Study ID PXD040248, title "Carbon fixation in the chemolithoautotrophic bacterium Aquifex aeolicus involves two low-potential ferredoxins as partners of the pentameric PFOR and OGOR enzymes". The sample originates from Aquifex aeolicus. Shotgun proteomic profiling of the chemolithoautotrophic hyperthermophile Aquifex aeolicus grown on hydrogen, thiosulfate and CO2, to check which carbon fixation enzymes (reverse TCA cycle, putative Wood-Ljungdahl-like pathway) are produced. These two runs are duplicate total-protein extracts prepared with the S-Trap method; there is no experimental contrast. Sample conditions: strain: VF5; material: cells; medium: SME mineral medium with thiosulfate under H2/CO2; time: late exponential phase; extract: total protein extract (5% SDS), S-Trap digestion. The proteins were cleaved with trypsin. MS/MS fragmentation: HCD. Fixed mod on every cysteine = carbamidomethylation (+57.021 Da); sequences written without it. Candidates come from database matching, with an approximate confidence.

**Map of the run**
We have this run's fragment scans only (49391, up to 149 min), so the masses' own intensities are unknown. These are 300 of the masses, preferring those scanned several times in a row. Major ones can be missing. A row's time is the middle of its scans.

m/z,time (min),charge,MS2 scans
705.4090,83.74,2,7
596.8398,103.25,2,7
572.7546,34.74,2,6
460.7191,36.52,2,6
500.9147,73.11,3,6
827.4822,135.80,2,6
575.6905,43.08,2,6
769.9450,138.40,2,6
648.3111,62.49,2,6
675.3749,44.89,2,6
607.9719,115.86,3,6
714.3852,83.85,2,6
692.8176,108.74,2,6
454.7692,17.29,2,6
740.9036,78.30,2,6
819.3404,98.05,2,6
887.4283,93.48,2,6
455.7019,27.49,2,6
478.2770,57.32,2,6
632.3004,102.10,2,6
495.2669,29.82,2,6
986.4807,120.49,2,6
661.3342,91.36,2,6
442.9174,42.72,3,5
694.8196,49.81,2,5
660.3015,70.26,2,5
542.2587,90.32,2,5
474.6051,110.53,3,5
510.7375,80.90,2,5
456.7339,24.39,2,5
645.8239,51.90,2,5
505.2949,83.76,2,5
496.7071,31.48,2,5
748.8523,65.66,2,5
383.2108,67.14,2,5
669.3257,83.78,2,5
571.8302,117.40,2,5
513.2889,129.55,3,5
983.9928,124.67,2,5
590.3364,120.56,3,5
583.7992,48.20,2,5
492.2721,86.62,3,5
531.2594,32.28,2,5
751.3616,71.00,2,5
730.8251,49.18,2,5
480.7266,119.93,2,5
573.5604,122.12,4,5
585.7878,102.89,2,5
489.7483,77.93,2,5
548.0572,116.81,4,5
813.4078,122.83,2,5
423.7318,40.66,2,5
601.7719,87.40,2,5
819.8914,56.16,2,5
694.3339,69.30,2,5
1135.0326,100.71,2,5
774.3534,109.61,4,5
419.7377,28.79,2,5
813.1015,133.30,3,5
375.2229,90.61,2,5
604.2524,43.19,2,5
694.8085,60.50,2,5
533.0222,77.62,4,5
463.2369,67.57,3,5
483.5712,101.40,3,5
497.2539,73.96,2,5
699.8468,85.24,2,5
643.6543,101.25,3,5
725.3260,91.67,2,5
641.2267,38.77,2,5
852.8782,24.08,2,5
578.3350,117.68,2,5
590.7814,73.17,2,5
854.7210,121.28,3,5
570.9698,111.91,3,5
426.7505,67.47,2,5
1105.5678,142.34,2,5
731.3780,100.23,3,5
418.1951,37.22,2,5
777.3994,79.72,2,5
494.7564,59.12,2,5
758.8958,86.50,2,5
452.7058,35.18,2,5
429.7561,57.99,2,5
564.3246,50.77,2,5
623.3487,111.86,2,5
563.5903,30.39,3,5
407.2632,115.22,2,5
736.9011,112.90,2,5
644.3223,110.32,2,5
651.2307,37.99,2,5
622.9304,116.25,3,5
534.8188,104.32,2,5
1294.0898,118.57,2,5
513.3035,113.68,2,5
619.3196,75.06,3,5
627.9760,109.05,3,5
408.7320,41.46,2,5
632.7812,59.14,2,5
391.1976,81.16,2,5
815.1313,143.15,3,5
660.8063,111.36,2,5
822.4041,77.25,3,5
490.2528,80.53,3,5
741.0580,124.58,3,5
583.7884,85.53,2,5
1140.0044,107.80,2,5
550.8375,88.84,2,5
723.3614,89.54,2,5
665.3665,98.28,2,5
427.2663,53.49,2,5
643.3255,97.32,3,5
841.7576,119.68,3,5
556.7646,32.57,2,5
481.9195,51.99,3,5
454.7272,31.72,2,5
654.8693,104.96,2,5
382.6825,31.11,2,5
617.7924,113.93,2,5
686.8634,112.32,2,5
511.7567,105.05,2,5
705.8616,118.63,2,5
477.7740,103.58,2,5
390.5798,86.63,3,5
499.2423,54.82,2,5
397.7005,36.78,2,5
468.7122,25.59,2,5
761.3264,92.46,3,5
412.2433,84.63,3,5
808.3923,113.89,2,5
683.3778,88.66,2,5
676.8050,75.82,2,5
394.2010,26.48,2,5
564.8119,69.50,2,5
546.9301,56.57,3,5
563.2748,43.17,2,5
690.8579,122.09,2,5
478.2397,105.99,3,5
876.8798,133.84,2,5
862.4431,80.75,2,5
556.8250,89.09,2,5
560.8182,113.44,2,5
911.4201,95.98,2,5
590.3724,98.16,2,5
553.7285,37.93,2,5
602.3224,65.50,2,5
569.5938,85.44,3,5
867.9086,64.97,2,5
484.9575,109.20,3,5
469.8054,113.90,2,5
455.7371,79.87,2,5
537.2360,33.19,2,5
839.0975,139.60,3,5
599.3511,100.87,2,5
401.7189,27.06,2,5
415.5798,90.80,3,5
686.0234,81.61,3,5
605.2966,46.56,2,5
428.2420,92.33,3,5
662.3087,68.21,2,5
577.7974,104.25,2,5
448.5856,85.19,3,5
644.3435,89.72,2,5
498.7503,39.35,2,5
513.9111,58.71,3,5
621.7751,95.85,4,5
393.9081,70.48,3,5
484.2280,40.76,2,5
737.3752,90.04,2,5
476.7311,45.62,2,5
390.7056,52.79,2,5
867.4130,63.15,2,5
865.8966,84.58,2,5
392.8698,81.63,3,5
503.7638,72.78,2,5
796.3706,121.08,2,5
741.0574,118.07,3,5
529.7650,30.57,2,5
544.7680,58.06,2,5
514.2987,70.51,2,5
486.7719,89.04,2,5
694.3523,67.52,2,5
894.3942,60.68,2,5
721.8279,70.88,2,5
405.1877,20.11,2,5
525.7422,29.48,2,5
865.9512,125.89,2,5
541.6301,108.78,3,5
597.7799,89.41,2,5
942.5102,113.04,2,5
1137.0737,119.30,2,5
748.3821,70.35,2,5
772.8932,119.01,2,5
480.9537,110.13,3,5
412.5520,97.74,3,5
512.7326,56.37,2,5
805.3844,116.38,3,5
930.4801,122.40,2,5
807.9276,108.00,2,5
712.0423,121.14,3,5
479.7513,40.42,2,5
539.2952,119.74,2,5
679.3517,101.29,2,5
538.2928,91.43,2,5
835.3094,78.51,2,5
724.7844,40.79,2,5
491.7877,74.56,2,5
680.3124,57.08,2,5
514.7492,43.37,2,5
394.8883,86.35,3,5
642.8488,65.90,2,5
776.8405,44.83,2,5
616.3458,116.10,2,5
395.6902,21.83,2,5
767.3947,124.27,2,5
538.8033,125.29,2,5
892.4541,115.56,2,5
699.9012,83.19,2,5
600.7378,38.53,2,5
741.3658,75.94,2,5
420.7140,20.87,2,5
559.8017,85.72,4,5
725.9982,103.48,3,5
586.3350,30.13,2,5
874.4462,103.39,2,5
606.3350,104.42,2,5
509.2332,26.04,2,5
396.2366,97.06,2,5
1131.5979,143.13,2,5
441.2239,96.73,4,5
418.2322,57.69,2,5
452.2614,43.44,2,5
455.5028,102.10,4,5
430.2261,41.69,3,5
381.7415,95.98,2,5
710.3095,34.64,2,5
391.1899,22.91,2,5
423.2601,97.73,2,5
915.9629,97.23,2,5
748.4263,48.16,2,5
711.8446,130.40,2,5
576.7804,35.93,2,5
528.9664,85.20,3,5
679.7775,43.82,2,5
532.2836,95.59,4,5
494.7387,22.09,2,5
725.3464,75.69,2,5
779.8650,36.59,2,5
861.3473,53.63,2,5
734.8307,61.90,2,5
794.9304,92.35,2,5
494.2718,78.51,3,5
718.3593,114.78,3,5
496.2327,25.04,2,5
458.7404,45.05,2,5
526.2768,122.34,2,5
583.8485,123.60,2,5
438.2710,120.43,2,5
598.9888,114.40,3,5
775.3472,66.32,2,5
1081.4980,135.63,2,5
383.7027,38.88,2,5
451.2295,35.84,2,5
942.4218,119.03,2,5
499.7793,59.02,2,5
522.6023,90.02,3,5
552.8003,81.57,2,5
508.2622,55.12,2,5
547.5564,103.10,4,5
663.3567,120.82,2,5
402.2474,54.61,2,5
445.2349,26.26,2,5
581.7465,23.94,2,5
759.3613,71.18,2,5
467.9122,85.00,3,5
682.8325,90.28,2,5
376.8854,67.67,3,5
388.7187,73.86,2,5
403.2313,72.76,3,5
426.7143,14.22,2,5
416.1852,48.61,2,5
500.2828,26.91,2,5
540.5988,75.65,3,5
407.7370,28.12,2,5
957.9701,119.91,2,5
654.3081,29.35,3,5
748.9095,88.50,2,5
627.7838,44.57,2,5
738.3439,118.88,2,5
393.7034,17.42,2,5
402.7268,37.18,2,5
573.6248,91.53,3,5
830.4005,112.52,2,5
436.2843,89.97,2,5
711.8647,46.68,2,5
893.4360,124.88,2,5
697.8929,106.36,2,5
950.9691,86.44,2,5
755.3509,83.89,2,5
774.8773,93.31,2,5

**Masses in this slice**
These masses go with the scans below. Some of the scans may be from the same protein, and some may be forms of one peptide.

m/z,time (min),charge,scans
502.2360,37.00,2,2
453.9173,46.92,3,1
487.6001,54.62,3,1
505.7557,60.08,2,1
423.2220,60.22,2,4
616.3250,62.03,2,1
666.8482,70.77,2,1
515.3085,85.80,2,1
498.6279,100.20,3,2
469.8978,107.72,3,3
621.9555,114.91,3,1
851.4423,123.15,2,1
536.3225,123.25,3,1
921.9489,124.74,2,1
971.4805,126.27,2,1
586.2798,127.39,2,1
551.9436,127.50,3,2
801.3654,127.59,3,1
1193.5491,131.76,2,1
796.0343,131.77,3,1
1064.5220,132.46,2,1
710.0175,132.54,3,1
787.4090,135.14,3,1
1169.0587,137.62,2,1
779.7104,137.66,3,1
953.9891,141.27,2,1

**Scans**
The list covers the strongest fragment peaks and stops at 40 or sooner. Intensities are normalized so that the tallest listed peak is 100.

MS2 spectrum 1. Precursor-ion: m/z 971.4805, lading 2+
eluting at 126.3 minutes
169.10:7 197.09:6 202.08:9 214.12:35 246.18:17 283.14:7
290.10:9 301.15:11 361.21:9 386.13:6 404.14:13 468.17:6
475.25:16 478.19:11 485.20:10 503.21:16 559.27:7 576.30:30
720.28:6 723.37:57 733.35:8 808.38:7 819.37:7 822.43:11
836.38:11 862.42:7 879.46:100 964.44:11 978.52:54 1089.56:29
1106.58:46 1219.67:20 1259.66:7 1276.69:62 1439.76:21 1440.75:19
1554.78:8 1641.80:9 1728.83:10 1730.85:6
Peak annotations: 197.09: b2-NH3 | 202.08: int. NS | 214.12: b2 | 246.18: y2 | 283.14: b3-H2O | 290.10: int. SSD | 301.15: b3 | 361.21: y3 | 404.14: int. NSSD | 475.25: y4 | 478.19: int. FTND | 485.20: b5-H2O | 503.21: b5 | 559.27: y5-NH3 | 576.30: y5 | 723.37: y6 | 808.38: a8 | 822.43: y7 | 836.38: b8 | 862.42: y8-NH3 | 879.46: y8 | 964.44: b9 | 978.52: y9 | 1089.56: y10-NH3 | 1106.58: y10 | 1219.67: y11 | 1259.66: y12-NH3 | 1276.69: y12 | 1439.76: y13 | 1554.78: y14 | 1641.80: y15 | 1728.83: y16
Candidates, best first: {"VNSSDYGLQVGVFTNDVK": 0.99}

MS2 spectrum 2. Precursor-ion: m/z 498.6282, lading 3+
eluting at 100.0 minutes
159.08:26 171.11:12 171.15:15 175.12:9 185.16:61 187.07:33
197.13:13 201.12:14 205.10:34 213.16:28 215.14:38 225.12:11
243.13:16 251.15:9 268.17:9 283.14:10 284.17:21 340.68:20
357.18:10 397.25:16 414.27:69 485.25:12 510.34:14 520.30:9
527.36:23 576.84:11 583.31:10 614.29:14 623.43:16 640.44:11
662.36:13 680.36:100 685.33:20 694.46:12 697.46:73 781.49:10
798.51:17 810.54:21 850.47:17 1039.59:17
Peak annotations: 185.16: a2 | 213.16: b2 | 284.17: y2 | 397.25: y3 | 510.34: y4 | 520.30: y10++ | 576.84: y11++ | 623.43: y5 | 694.46: y6 | 781.49: y7 | 1039.59: y10
Candidates, best first: {"VLELGSNSAIILHK": 0.99}

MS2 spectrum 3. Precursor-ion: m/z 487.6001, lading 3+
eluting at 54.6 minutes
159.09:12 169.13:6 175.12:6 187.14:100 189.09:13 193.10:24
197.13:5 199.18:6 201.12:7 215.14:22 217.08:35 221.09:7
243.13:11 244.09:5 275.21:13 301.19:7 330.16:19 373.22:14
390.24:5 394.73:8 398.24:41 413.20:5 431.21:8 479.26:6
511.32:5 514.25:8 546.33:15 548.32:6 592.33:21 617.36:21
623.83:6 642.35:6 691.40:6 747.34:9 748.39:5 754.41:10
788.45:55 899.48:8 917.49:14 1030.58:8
Peak annotations: 187.14: a2 | 189.09: int. SE-CO | 197.13: b2-H2O | 201.12: int. IS | 215.14: b2 | 217.08: int. SE | 243.13: int. EI | 275.21: y2 | 330.16: int. ISE | 390.24: y3 | 394.73: y7++ | 413.20: b4-H2O | 431.21: b4 | 514.25: int. PVTTD | 592.33: y5 | 623.83: y11++ | 642.35: int. PVTTDK | 691.40: y6 | 788.45: y7 | 899.48: y8-H2O | 917.49: y8 | 1030.58: y9
Candidates, best first: {"TISEIEPVTTDKK": 0.99}

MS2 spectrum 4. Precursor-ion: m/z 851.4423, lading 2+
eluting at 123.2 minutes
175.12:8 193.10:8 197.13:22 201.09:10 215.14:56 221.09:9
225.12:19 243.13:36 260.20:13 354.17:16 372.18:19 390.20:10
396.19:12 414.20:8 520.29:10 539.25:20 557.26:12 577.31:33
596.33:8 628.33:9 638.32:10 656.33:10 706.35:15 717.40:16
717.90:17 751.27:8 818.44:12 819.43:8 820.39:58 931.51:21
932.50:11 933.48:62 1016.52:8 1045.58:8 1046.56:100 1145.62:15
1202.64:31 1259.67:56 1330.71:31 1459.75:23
Peak annotations: 175.12: y1 | 201.09: int. EA | 215.14: a2 | 225.12: b2-H2O | 243.13: b2 | 354.17: b3-H2O | 372.18: b3 | 414.20: int. INEG | 520.29: y4 | 539.25: b6-H2O | 557.26: b6 | 577.31: y5 | 628.33: a7 | 638.32: b7-H2O | 656.33: b7 | 706.35: y6 | 820.39: y7 | 933.48: y8 | 1046.56: y9 | 1145.62: y10 | 1202.64: y11 | 1259.67: y12 | 1330.71: y13 | 1459.75: y14
Candidates, best first: {"EIEAGGVLINEGPTFR": 0.99}

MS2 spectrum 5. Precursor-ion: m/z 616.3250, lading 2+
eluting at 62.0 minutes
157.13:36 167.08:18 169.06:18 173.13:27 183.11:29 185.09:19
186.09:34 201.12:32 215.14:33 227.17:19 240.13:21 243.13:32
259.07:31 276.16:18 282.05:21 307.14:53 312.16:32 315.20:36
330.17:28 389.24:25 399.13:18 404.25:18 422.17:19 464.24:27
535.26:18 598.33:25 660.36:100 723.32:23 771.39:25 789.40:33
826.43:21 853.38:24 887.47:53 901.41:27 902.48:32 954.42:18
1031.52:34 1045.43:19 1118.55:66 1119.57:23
Peak annotations: 173.13: a2 | 183.11: b2-H2O | 201.12: b2 | 312.16: b3-H2O | 330.17: b3 | 464.24: y4 | 660.36: y6 | 771.39: y7-H2O | 789.40: y7 | 902.48: y8 | 1031.52: y9 | 1118.55: y10
Candidates, best first: {"ISEIEPVTTDK": 0.99}

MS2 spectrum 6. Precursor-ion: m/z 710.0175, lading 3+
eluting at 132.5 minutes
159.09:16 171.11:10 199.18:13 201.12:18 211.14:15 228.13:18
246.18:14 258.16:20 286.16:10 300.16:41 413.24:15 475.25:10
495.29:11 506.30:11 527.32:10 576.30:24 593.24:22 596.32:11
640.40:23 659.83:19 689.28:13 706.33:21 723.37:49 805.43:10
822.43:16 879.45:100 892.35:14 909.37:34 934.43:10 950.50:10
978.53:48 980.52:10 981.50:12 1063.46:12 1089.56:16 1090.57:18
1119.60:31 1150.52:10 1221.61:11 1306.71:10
Compared with scan 1, the neutral mass is about 186.08 Da heavier. The peaks in common include that scan's y2, y4, y5, y6, y7, y8 and y9. Shifted by that mass: scan 1's b5 to 689.28 (b6 here), b9 to 1150.52 (b10 here).
Peak annotations: 159.09: imm W | 171.11: int. GL | 228.13: int. QV | 246.18: y2 | 258.16: a2 | 286.16: b2 | 475.25: y4 | 576.30: y5 | 689.28: b6 | 723.37: y6 | 822.43: y7 | 879.45: y8 | 892.35: b8-NH3 | 909.37: b8 | 978.53: y9 | 1089.56: y10-NH3 | 1090.57: y10-NH3 iso1 | 1150.52: b10
Candidates, best first: {"WVNSSDYGLQVGVFTNDVK": 0.99}

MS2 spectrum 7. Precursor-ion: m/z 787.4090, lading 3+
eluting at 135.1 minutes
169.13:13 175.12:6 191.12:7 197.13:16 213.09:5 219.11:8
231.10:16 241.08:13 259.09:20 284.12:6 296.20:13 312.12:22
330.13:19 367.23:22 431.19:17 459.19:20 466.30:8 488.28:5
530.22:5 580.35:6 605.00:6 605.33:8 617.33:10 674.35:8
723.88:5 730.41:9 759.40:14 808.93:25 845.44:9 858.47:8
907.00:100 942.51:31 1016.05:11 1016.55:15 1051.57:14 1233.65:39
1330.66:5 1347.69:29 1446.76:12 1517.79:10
Peak annotations: 169.13: int. PV-CO | 175.12: y1 | 191.12: int. AF-CO | 197.13: int. PV | 219.11: int. AF | 231.10: a2 | 241.08: b2-H2O | 259.09: b2 | 296.20: int. PVV | 312.12: b3-H2O | 330.13: b3 | 367.23: int. APVV | 459.19: b4-H2O | 466.30: int. PVVAV | 488.28: y4 | 530.22: b5-H2O | 580.35: int. PVVAVN | 617.33: y5 | 674.35: y11++ | 723.88: y12++ | 730.41: y6 | 759.40: y13++ | 808.93: y14++ | 845.44: y7 | 858.47: y15++ | 907.00: y16++ | 942.51: y17++ | 1016.05: y18++ | 1016.55: y18++ iso1 | 1051.57: y19++ | 1233.65: y10 | 1330.66: y11-NH3 | 1347.69: y11 | 1446.76: y12 | 1517.79: y13
Candidates, best first: {"EEAFAPVVAVNPYKDIEEAIR": 0.99}

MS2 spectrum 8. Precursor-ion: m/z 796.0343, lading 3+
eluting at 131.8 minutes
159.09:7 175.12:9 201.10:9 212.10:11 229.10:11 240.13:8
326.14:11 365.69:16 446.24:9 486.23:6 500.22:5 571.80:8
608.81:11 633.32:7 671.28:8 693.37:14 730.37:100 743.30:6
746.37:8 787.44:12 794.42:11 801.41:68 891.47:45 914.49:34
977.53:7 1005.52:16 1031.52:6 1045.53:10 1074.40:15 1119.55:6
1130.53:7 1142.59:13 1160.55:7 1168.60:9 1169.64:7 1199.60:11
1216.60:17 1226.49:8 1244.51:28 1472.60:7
Peak annotations: 175.12: y1 | 201.10: int. PM-CO | 229.10: int. PM | 365.69: y6++ | 500.22: b5 | 571.80: y10++ | 633.32: y5 | 730.37: y6 | 743.30: b7 | 801.41: y7 | 914.49: y8 | 1045.53: y9 | 1074.40: b10 | 1142.59: y10 | 1199.60: y11 | 1244.51: b12 | 1472.60: b14
Candidates, best first: {"VGDPMNEDTDLGPMIAPSELER": 0.99}
Apparently also in the isolation window: EKPVLGYFAYPNNPTGNLFSR/3 at m/z 795.41, with 693.37: y6 | 794.42: y7 | 891.47: y8 | 1119.55: y10 | 1168.60: b10 | 1216.60: y11

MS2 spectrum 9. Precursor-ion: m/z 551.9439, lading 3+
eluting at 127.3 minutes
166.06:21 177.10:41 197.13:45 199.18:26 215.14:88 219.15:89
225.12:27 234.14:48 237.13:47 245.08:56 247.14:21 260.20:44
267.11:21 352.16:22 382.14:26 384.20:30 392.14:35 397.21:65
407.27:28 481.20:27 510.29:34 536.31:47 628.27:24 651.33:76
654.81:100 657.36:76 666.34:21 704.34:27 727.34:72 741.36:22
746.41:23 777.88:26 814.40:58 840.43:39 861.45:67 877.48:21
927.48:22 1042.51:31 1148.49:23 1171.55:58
Peak annotations: 219.15: a2 | 237.13: int. VH | 245.08: int. ED | 247.14: b2 | 260.20: y2 | 267.11: int. HE | 382.14: int. HED | 384.20: int. FVH | 392.14: int. DEF | 407.27: y3 | 481.20: int. VHED | 536.31: y4 | 651.33: y5 | 654.81: y10++ | 704.34: y11++ | 727.34: b6 | 777.88: y12++ | 814.40: y6 | 840.43: b7 | 927.48: y7 | 1042.51: y8 | 1171.55: y9
Candidates, best first: {"VFVHEDLYDEFIK": 0.99}

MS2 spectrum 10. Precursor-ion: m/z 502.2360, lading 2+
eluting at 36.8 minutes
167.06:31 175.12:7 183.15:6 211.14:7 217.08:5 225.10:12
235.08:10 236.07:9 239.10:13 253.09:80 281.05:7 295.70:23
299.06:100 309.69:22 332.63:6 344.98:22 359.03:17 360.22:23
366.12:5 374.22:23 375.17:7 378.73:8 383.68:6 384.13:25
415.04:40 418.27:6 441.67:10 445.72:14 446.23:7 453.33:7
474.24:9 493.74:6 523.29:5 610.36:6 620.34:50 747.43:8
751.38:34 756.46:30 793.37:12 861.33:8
Peak annotations: 225.10: a2 | 235.08: b2-H2O | 253.09: b2 | 360.22: y4 | 366.12: b3-H2O | 375.17: int. PYGG | 384.13: b3 | 474.24: int. PYGGV | 523.29: y5 | 620.34: y6 | 751.38: y7
Candidates, best first: {"DHMPYGGVK": 0.99}

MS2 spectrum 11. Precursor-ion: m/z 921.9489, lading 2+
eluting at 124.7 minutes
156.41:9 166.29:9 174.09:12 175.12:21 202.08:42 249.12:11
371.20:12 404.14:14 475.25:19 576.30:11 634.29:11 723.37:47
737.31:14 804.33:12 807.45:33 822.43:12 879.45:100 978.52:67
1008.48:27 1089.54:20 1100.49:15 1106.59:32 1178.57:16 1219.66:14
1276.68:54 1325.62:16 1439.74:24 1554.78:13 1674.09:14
Compared with scan 1, this peptide measures about 99.06 Da lighter. Shared peaks include scan 1's y7, y8, y9, y10, y11, y12, y13 and y14. Shifted by that mass: scan 1's b3 to 202.08 (b2 here), b5 to 404.14 (b4 here), b8 to 737.31 (b7 here).
Peak annotations: 174.09: a2 | 202.08: b2 | 249.12: int. FT | 404.14: b4 | 475.25: y4 | 576.30: y5 | 723.37: y6 | 737.31: b7 | 822.43: y7 | 879.45: y8 | 978.52: y9 | 1089.54: y10-NH3 | 1106.59: y10 | 1219.66: y11 | 1276.68: y12 | 1439.74: y13 | 1554.78: y14
Candidates, best first: {"NSSDYGLQVGVFTNDVK": 0.99}

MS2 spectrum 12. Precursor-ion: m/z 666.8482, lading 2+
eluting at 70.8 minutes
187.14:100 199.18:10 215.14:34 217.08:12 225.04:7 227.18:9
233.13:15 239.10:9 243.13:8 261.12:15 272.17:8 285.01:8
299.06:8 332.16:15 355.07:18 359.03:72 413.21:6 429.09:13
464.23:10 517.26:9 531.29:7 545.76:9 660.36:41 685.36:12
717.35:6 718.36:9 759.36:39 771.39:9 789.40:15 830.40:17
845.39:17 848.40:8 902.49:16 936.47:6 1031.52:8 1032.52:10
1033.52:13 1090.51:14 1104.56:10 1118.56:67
Against scan 5, the neutral mass is about 101.05 Da heavier. Shared peaks include that scan's y4, y6, y7, y8, y9 and y10.
Peak annotations: 187.14: a2 | 215.14: b2 | 217.08: int. SE | 243.13: int. EI | 413.21: b4-H2O | 464.23: y4 | 660.36: y6 | 771.39: y7-H2O | 789.40: y7 | 902.49: y8 | 1031.52: y9 | 1032.52: y9 iso1 | 1118.56: y10
Candidates, best first: {"TISEIEPVTTDK": 0.99}

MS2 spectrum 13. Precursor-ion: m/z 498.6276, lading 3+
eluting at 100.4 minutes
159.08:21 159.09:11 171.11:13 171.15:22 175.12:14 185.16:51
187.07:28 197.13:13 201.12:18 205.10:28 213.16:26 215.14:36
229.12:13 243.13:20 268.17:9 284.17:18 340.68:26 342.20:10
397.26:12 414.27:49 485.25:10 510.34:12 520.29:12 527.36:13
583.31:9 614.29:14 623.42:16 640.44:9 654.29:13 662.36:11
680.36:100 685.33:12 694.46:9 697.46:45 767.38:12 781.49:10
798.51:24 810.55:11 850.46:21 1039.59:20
The same precursor as scan 2 and at about the same time. Recurring here: that scan's y2, y3, y4, y5, y6, y7, y10 and y10++.
Peak annotations: 185.16: a2 | 213.16: b2 | 284.17: y2 | 342.20: b3 | 397.26: y3 | 510.34: y4 | 520.29: y10++ | 623.42: y5 | 694.46: y6 | 781.49: y7 | 1039.59: y10
Candidates, best first: {"VLELGSNSAIILHK": 0.99}

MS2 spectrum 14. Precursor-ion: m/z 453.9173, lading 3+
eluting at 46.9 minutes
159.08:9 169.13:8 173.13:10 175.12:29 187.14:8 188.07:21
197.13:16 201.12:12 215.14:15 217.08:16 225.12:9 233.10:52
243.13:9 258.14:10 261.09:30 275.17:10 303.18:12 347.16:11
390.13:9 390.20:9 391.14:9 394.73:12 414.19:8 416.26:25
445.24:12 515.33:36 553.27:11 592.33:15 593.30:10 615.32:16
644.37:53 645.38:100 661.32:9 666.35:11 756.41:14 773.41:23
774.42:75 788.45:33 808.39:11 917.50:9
Relative to scan 3, this peptide measures about 101.05 Da lighter. Recurring here: that scan's y5, y7, y7++ and y8.
Peak annotations: 173.13: a2 | 201.12: b2 | 394.73: y7++ | 592.33: y5 | 615.32: y11-NH3++ | 788.45: y7 | 917.50: y8
Candidates, best first: {"ISEIEPVTTDKK": 0.70}

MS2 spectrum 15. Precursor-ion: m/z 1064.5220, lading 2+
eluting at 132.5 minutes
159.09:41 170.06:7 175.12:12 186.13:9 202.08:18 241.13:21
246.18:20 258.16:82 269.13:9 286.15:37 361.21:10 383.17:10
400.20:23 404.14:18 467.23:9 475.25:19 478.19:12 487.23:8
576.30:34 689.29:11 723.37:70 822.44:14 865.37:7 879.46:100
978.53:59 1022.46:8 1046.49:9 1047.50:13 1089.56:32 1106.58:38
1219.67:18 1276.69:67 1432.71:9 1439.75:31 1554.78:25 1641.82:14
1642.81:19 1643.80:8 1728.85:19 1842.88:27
Same neutral mass as scan 6, in a different charge state and at about the same time. Shared peaks include that scan's b6, y2, y4, y5, y6, y7, y8 and y9.
Peak annotations: 159.09: imm W | 202.08: int. NS | 246.18: y2 | 258.16: a2 | 286.15: b2 | 361.21: y3 | 383.17: b3-NH3 | 400.20: b3 | 404.14: int. NSSD | 475.25: y4 | 478.19: int. FTND | 487.23: b4 | 576.30: y5 | 689.29: b6 | 723.37: y6 | 822.44: y7 | 879.46: y8 | 978.53: y9 | 1022.46: b9 | 1089.56: y10-NH3 | 1106.58: y10 | 1219.67: y11 | 1276.69: y12 | 1439.75: y13 | 1554.78: y14 | 1641.82: y15 | 1642.81: y15 iso1 | 1728.85: y16 | 1842.88: y17
Candidates, best first: {"WVNSSDYGLQVGVFTNDVK": 0.99}

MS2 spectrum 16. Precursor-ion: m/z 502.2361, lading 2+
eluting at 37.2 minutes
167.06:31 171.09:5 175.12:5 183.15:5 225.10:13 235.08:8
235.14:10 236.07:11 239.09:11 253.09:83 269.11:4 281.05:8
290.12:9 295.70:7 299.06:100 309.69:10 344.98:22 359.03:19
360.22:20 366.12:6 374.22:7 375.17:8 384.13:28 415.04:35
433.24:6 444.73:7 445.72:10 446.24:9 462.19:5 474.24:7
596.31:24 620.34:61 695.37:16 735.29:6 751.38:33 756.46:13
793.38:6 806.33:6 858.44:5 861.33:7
The same precursor as scan 10 and at about the same time. Recurring here: scan 10's b2, b3, y4, y6 and y7.
Peak annotations: 225.10: a2 | 235.08: b2-H2O | 253.09: b2 | 360.22: y4 | 366.12: b3-H2O | 375.17: int. PYGG | 384.13: b3 | 444.73: y8++ | 474.24: int. PYGGV | 620.34: y6 | 751.38: y7
Candidates, best first: {"DHMPYGGVK": 0.99}

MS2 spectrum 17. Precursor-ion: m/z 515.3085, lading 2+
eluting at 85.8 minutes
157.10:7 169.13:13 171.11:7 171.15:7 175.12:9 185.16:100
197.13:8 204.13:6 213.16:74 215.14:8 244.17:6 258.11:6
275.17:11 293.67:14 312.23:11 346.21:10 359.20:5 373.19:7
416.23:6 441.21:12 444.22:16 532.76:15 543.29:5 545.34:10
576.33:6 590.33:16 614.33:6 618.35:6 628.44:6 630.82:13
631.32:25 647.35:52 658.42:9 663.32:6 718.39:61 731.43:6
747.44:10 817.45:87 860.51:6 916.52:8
Peak annotations: 171.11: int. VA | 185.16: a2 | 204.13: y2 | 213.16: b2 | 275.17: y3 | 312.23: b3 | 346.21: y4 | 373.19: int. AGPF | 444.22: int. PFAAG | 590.33: y6 | 647.35: y7 | 718.39: y8 | 817.45: y9 | 916.52: y10
Candidates, best first: {"IVVAGPFAAGK": 0.99}

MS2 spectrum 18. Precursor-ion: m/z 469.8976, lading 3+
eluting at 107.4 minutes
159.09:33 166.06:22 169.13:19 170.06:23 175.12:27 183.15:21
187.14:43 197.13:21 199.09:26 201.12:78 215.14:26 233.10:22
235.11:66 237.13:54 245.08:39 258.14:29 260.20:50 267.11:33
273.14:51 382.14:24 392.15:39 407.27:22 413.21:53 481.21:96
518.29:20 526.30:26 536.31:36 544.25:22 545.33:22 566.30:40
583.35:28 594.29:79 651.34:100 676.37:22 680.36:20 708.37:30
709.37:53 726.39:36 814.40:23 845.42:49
Relative to scan 9, the neutral mass is about 246.14 Da lighter. Recurring here: that scan's y2, y3, y4, y5 and y6. Shifted by that mass: scan 9's b6 to 481.21 (b4 here), b7 to 594.29 (b5 here).
Peak annotations: 237.13: b2 | 260.20: y2 | 382.14: int. HED | 392.15: int. DEF | 407.27: y3 | 481.21: b4 | 518.29: y4-H2O | 536.31: y4 | 566.30: a5 | 594.29: b5 | 651.34: y5 | 814.40: y6
Candidates, best first: {"VHEDLYDEFIK": 0.99}

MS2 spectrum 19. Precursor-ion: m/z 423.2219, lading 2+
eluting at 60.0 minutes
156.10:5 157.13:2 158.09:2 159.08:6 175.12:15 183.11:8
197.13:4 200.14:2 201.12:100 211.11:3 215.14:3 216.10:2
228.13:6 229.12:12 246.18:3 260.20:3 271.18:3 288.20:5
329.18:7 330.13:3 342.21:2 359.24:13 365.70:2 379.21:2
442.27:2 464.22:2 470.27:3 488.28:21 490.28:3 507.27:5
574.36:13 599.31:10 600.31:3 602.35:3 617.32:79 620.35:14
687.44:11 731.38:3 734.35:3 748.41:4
Compared with scan 7, the neutral mass is about 1514.78 Da lighter. Recurring here: that scan's y1, y4 and y5.
Peak annotations: 158.09: y1-NH3 | 175.12: y1 | 201.12: a2 | 211.11: b2-H2O | 229.12: b2 | 271.18: y2-NH3 | 288.20: y2 | 330.13: int. EEA | 342.21: y3-NH3 | 359.24: y3 | 365.70: y6++ | 470.27: y4-H2O | 488.28: y4 | 599.31: y5-H2O | 617.32: y5
Candidates, best first: {"DIEEAIR": 0.99}

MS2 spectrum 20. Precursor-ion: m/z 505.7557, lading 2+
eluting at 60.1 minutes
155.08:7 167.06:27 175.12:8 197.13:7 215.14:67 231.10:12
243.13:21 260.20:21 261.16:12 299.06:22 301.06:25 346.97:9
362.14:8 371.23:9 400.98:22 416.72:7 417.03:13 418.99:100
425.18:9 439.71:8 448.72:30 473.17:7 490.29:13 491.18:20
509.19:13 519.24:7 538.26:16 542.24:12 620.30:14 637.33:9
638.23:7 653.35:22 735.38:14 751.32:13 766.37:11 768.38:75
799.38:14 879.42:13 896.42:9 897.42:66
Peak annotations: 215.14: a2 | 243.13: b2 | 260.20: y2 | 371.23: y3-H2O | 490.29: y4 | 509.19: int. EDYT | 653.35: y5 | 768.38: y6 | 879.42: y7-H2O | 897.42: y7
Candidates, best first: {"IEDYTEIK": 0.99}

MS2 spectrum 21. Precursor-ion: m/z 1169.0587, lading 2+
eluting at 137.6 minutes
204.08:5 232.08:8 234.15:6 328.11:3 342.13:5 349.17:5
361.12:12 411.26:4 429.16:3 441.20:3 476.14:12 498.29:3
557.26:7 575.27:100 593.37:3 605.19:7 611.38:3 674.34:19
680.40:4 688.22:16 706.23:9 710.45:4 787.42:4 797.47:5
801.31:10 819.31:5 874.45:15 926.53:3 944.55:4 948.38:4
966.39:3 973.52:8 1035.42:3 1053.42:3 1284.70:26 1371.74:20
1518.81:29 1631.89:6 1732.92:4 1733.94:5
Peak annotations: 204.08: a2 | 232.08: b2 | 234.15: y2 | 342.13: int. PED | 349.17: y3 | 361.12: b3 | 411.26: int. PTIV | 429.16: int. PEDS | 441.20: int. VPED | 476.14: b4 | 498.29: int. PTIVS | 557.26: y5-H2O | 575.27: y5 | 605.19: b5 | 611.38: int. PTIVSL | 674.34: y6 | 688.22: b6-H2O | 706.23: b6 | 787.42: y7 | 801.31: b7-H2O | 819.31: b7 | 874.45: y8 | 948.38: b8-H2O | 966.39: b8 | 973.52: y9 | 1035.42: b9-H2O | 1053.42: b9 | 1284.70: y12 | 1371.74: y13 | 1518.81: y14 | 1631.89: y15 | 1732.92: y16
Candidates, best first: {"CAEDETIFSPTIVSLVPEDSK": 0.99}

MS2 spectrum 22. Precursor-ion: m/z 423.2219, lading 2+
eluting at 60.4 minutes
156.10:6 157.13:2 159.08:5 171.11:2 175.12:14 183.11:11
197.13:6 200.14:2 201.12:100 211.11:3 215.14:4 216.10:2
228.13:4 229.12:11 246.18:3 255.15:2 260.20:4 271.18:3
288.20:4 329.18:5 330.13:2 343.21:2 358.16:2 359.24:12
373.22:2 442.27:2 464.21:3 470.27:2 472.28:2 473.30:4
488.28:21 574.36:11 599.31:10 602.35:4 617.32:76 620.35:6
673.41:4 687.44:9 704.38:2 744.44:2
The same precursor as scan 19 and at about the same time. Shared peaks include scan 19's b2, y1, y2, y3, y4 and y5.
Peak annotations: 175.12: y1 | 201.12: a2 | 211.11: b2-H2O | 229.12: b2 | 271.18: y2-NH3 | 288.20: y2 | 330.13: int. EEA | 358.16: b3 | 359.24: y3 | 470.27: y4-H2O | 488.28: y4 | 599.31: y5-H2O | 617.32: y5
Candidates, best first: {"DIEEAIR": 0.99}

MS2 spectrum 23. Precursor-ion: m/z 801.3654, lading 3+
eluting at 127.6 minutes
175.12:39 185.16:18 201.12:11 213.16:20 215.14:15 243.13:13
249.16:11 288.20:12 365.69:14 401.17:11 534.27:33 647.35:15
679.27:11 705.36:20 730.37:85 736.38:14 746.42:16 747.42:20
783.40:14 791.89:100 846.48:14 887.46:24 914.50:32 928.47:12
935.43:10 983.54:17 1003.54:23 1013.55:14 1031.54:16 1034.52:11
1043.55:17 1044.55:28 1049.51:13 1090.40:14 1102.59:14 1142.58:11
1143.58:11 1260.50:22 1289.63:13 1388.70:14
Against scan 8, this peptide measures about 15.99 Da heavier. Shared peaks include scan 8's y1, y6, y6++, y8 and y10. Moved by the same mass: scan 8's b10 to 1090.40, b12 to 1260.50.
Peak annotations: 175.12: y1 | 365.69: y6++ | 705.36: y13-H2O++ | 730.37: y6 | 783.40: y7-H2O | 914.50: y8 | 935.43: y17-NH3++ | 1090.40: b10 | 1142.58: y10 | 1143.58: y10 iso1 | 1260.50: b12
Candidates, best first: {"VGDPM[Oxidation]NEDTDLGPMIAPSELER": 0.60}

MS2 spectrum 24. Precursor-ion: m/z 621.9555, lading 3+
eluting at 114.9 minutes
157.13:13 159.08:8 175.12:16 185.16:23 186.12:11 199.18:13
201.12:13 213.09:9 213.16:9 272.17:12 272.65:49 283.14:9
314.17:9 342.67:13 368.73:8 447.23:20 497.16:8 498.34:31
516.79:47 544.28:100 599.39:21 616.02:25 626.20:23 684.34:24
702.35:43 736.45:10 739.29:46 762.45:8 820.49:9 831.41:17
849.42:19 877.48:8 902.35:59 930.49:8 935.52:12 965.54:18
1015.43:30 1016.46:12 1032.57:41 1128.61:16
Peak annotations: 159.08: int. GT | 175.12: y1 | 272.65: y5++ | 283.14: int. PGQ | 314.17: y6-H2O++ | 342.67: y7-H2O++ | 447.23: y4 | 497.16: b4 | 544.28: y5 | 626.20: b5 | 702.35: y7 | 739.29: b6 | 831.41: y8-H2O | 849.42: y8 | 902.35: b7 | 1015.43: b8
Candidates, best first: {"DDEHELYLFGTPGQSR": 0.99}

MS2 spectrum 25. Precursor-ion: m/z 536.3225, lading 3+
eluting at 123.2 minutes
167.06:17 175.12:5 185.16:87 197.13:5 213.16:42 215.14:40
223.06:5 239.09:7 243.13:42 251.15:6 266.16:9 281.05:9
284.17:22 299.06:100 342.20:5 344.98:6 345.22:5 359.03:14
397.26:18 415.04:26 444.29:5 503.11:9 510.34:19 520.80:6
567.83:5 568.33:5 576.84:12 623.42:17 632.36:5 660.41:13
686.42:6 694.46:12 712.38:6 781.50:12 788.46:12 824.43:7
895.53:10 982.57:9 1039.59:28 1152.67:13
Against scan 2, the neutral mass is about 113.08 Da heavier. Shared peaks include scan 2's y2, y3, y4, y5, y6, y7, y10 and y11++.
Peak annotations: 185.16: a2 | 213.16: b2 | 215.14: int. LE-CO | 243.13: int. LE | 251.15: int. LH | 266.16: y2-H2O | 284.17: y2 | 342.20: int. VLE | 397.26: y3 | 510.34: y4 | 567.83: y11-H2O++ | 568.33: y11-NH3++ | 576.84: y11++ | 623.42: y5 | 632.36: y12-H2O++ | 694.46: y6 | 781.50: y7 | 895.53: y8 | 982.57: y9 | 1039.59: y10 | 1152.67: y11
Candidates, best first: {"LVLELGSNSAIILHK": 0.99}

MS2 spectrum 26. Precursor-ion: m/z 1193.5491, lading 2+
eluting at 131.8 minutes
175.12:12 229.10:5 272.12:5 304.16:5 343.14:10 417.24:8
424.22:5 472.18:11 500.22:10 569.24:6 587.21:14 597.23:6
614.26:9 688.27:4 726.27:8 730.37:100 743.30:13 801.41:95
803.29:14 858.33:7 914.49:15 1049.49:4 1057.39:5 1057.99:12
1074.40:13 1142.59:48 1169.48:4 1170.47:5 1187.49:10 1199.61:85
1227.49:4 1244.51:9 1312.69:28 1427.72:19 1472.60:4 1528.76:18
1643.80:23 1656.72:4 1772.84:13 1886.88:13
Same neutral mass as scan 8, at another charge and at about the same time. Recurring here: scan 8's b12, b14, y1, y6, y7, y8, y10 and y11.
Peak annotations: 175.12: y1 | 229.10: int. PM | 272.12: b3 | 304.16: y2 | 343.14: int. PMN | 417.24: y3 | 472.18: int. PMNE | 500.22: b5 | 587.21: int. PMNED | 597.23: b6-NH3 | 614.26: b6 | 726.27: b7-NH3 | 730.37: y6 | 743.30: b7 | 801.41: y7 | 858.33: b8 | 914.49: y8 | 1057.99: y19++ | 1074.40: b10 | 1142.59: y10 | 1169.48: b11-H2O | 1187.49: b11 | 1199.61: y11 | 1227.49: b12-NH3 | 1244.51: b12 | 1312.69: y12 | 1427.72: y13 | 1472.60: b14 | 1528.76: y14 | 1643.80: y15 | 1656.72: b16 | 1772.84: y16 | 1886.88: y17
Candidates, best first: {"VGDPMNEDTDLGPMIAPSELER": 0.99}

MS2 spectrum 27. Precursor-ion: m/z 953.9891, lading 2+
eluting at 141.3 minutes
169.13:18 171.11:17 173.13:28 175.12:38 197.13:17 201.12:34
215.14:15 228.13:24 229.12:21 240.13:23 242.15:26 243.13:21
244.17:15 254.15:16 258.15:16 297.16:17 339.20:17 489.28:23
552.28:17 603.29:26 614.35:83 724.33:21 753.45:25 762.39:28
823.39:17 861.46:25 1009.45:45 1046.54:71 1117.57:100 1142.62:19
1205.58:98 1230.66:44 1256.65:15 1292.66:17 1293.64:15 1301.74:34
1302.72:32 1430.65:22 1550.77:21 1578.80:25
Peak annotations: 173.13: a2 | 175.12: y1 | 201.12: b2 | 489.28: y4 | 762.39: y6 | 861.46: b9 | 1046.54: b11 | 1117.57: y10 | 1230.66: y11 | 1578.80: y15
Candidates, best first: {"TVQGGYAIAGQVCISVQR": 0.99}
Apparently also in the isolation window: LQPYAAYDEVEFDIPVGEVGDVYDR/3 at m/z 953.78, with 242.15: b2 | 339.20: b3 | 552.28: y4 | 724.33: y6 | 823.39: y7 | 1205.58: y11

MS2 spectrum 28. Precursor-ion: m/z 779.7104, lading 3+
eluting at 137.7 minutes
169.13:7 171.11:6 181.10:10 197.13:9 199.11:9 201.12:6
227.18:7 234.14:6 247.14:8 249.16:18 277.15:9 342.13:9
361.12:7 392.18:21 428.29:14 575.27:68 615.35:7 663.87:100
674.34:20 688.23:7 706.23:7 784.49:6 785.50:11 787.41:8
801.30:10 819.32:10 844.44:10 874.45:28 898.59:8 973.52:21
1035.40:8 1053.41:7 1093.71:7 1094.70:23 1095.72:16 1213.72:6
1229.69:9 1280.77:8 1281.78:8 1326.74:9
Same neutral mass as scan 21, at another charge and at about the same time. Recurring here: scan 21's b7, b9, y2, y5, y6, y7, y8 and y9.
Peak annotations: 234.14: y2 | 342.13: int. PED | 361.12: b3 | 575.27: y5 | 674.34: y6 | 688.23: b6-H2O | 706.23: b6 | 787.41: y7 | 801.30: b7-H2O | 819.32: b7 | 874.45: y8 | 973.52: y9 | 1035.40: b9-H2O | 1053.41: b9
Candidates, best first: {"CAEDETIFSPTIVSLVPEDSK": 0.99}

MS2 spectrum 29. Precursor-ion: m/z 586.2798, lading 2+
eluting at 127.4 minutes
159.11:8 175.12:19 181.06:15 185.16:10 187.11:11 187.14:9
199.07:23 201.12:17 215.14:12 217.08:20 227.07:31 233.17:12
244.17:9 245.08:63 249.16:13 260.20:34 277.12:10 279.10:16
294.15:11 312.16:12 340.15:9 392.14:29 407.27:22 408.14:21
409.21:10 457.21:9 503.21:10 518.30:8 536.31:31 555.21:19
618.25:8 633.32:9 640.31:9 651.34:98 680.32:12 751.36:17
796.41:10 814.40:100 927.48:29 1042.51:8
Compared with scan 18, this peptide measures about 236.13 Da lighter. Shared peaks include scan 18's y2, y3, y4, y5 and y6. Shifted by that mass: scan 18's b4 to 245.08 (b2 here).
Peak annotations: 217.08: a2 | 227.07: b2-H2O | 245.08: b2 | 260.20: y2 | 277.12: int. EF | 279.10: int. YD | 340.15: b3-H2O | 392.14: int. DEF | 407.27: y3 | 408.14: int. YDE | 503.21: b4-H2O | 518.30: y4-H2O | 536.31: y4 | 555.21: int. YDEF | 618.25: b5-H2O | 633.32: y5-H2O | 651.34: y5 | 814.40: y6 | 927.48: y7 | 1042.51: y8
Candidates, best first: {"EDLYDEFIK": 0.99}

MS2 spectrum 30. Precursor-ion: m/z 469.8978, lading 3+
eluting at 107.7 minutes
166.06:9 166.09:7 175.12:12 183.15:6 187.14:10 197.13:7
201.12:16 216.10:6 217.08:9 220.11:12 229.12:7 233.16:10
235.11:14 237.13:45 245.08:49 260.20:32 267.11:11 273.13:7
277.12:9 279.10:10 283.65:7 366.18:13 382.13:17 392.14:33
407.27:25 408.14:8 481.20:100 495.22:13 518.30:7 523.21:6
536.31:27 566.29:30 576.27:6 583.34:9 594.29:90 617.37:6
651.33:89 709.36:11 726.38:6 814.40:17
Same precursor as scan 18 and at about the same time. The peaks in common include that scan's b2, b4, b5, y2, y3, y4, y5 and y6.
Peak annotations: 201.12: int. DL-CO | 217.08: int. ED-CO | 229.12: int. DL | 237.13: b2 | 245.08: int. ED | 260.20: y2 | 267.11: int. HE | 277.12: int. EF | 279.10: int. YD | 366.18: b3 | 382.13: int. HED | 392.14: int. DEF | 407.27: y3 | 408.14: int. YDE | 481.20: b4 | 495.22: int. HEDL | 518.30: y4-H2O | 536.31: y4 | 566.29: a5 | 576.27: b5-H2O | 594.29: b5 | 651.33: y5 | 814.40: y6
Candidates, best first: {"VHEDLYDEFIK": 0.99}

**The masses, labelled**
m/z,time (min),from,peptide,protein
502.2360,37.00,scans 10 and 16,DHMPYGGVK,aldH1
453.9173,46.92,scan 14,ISEIEPVTTDKK (uncertain),"GTP-binding protein (O67698), if the peptide is right"
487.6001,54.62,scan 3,TISEIEPVTTDKK,GTP-binding protein (O67698)
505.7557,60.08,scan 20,IEDYTEIK,aldH1
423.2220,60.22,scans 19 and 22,DIEEAIR,aldH1
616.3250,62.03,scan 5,ISEIEPVTTDK,GTP-binding protein (O67698)
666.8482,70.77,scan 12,TISEIEPVTTDK,GTP-binding protein (O67698)
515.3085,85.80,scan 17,IVVAGPFAAGK,GTP-binding protein (O67698)
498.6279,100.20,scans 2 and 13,VLELGSNSAIILHK,aldH1
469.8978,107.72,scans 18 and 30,VHEDLYDEFIK,aldH1
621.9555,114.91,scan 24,DDEHELYLFGTPGQSR,GTP-binding protein (O67698)
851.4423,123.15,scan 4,EIEAGGVLINEGPTFR,aldH1
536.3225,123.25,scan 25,LVLELGSNSAIILHK,aldH1
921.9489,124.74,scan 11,NSSDYGLQVGVFTNDVK,aldH1
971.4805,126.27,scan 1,VNSSDYGLQVGVFTNDVK,aldH1
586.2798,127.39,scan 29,EDLYDEFIK,aldH1
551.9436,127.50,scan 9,VFVHEDLYDEFIK,aldH1
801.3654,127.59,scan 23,VGDPM[Oxidation]NEDTDLGPMIAPSELER (uncertain),"aldH1, if the peptide is right"
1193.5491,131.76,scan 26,VGDPMNEDTDLGPMIAPSELER,aldH1
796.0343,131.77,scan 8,VGDPMNEDTDLGPMIAPSELER,aldH1
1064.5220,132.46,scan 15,WVNSSDYGLQVGVFTNDVK,aldH1
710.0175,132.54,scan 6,WVNSSDYGLQVGVFTNDVK,aldH1
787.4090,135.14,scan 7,EEAFAPVVAVNPYKDIEEAIR,aldH1
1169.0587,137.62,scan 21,CAEDETIFSPTIVSLVPEDSK,aldH1
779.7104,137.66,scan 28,CAEDETIFSPTIVSLVPEDSK,aldH1
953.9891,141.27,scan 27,TVQGGYAIAGQVCISVQR,aldH1

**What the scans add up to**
- Scans 1, 2, 4, 6, 7, 8, 9, 10, 11, 13, 15, 16, 18, 19, 20, 21, 22, 25, 26, 27, 28, 29 and 30: 16 peptides of Aldehyde dehydrogenase (aldH1, O66573). These scans cover residues 244-258, 269-299, 310-331, 353-373, 377-416, 424-439, 441-449 and 462-469 of its 476 residues. Scan 23 may belong here too.
- Scans 3, 5, 12, 17 and 24: 5 peptides of GTP-binding protein (aq_1844, O67698). These scans cover residues 13-23, 29-41 and 66-81 of its 186 residues. Scan 14 may belong here too.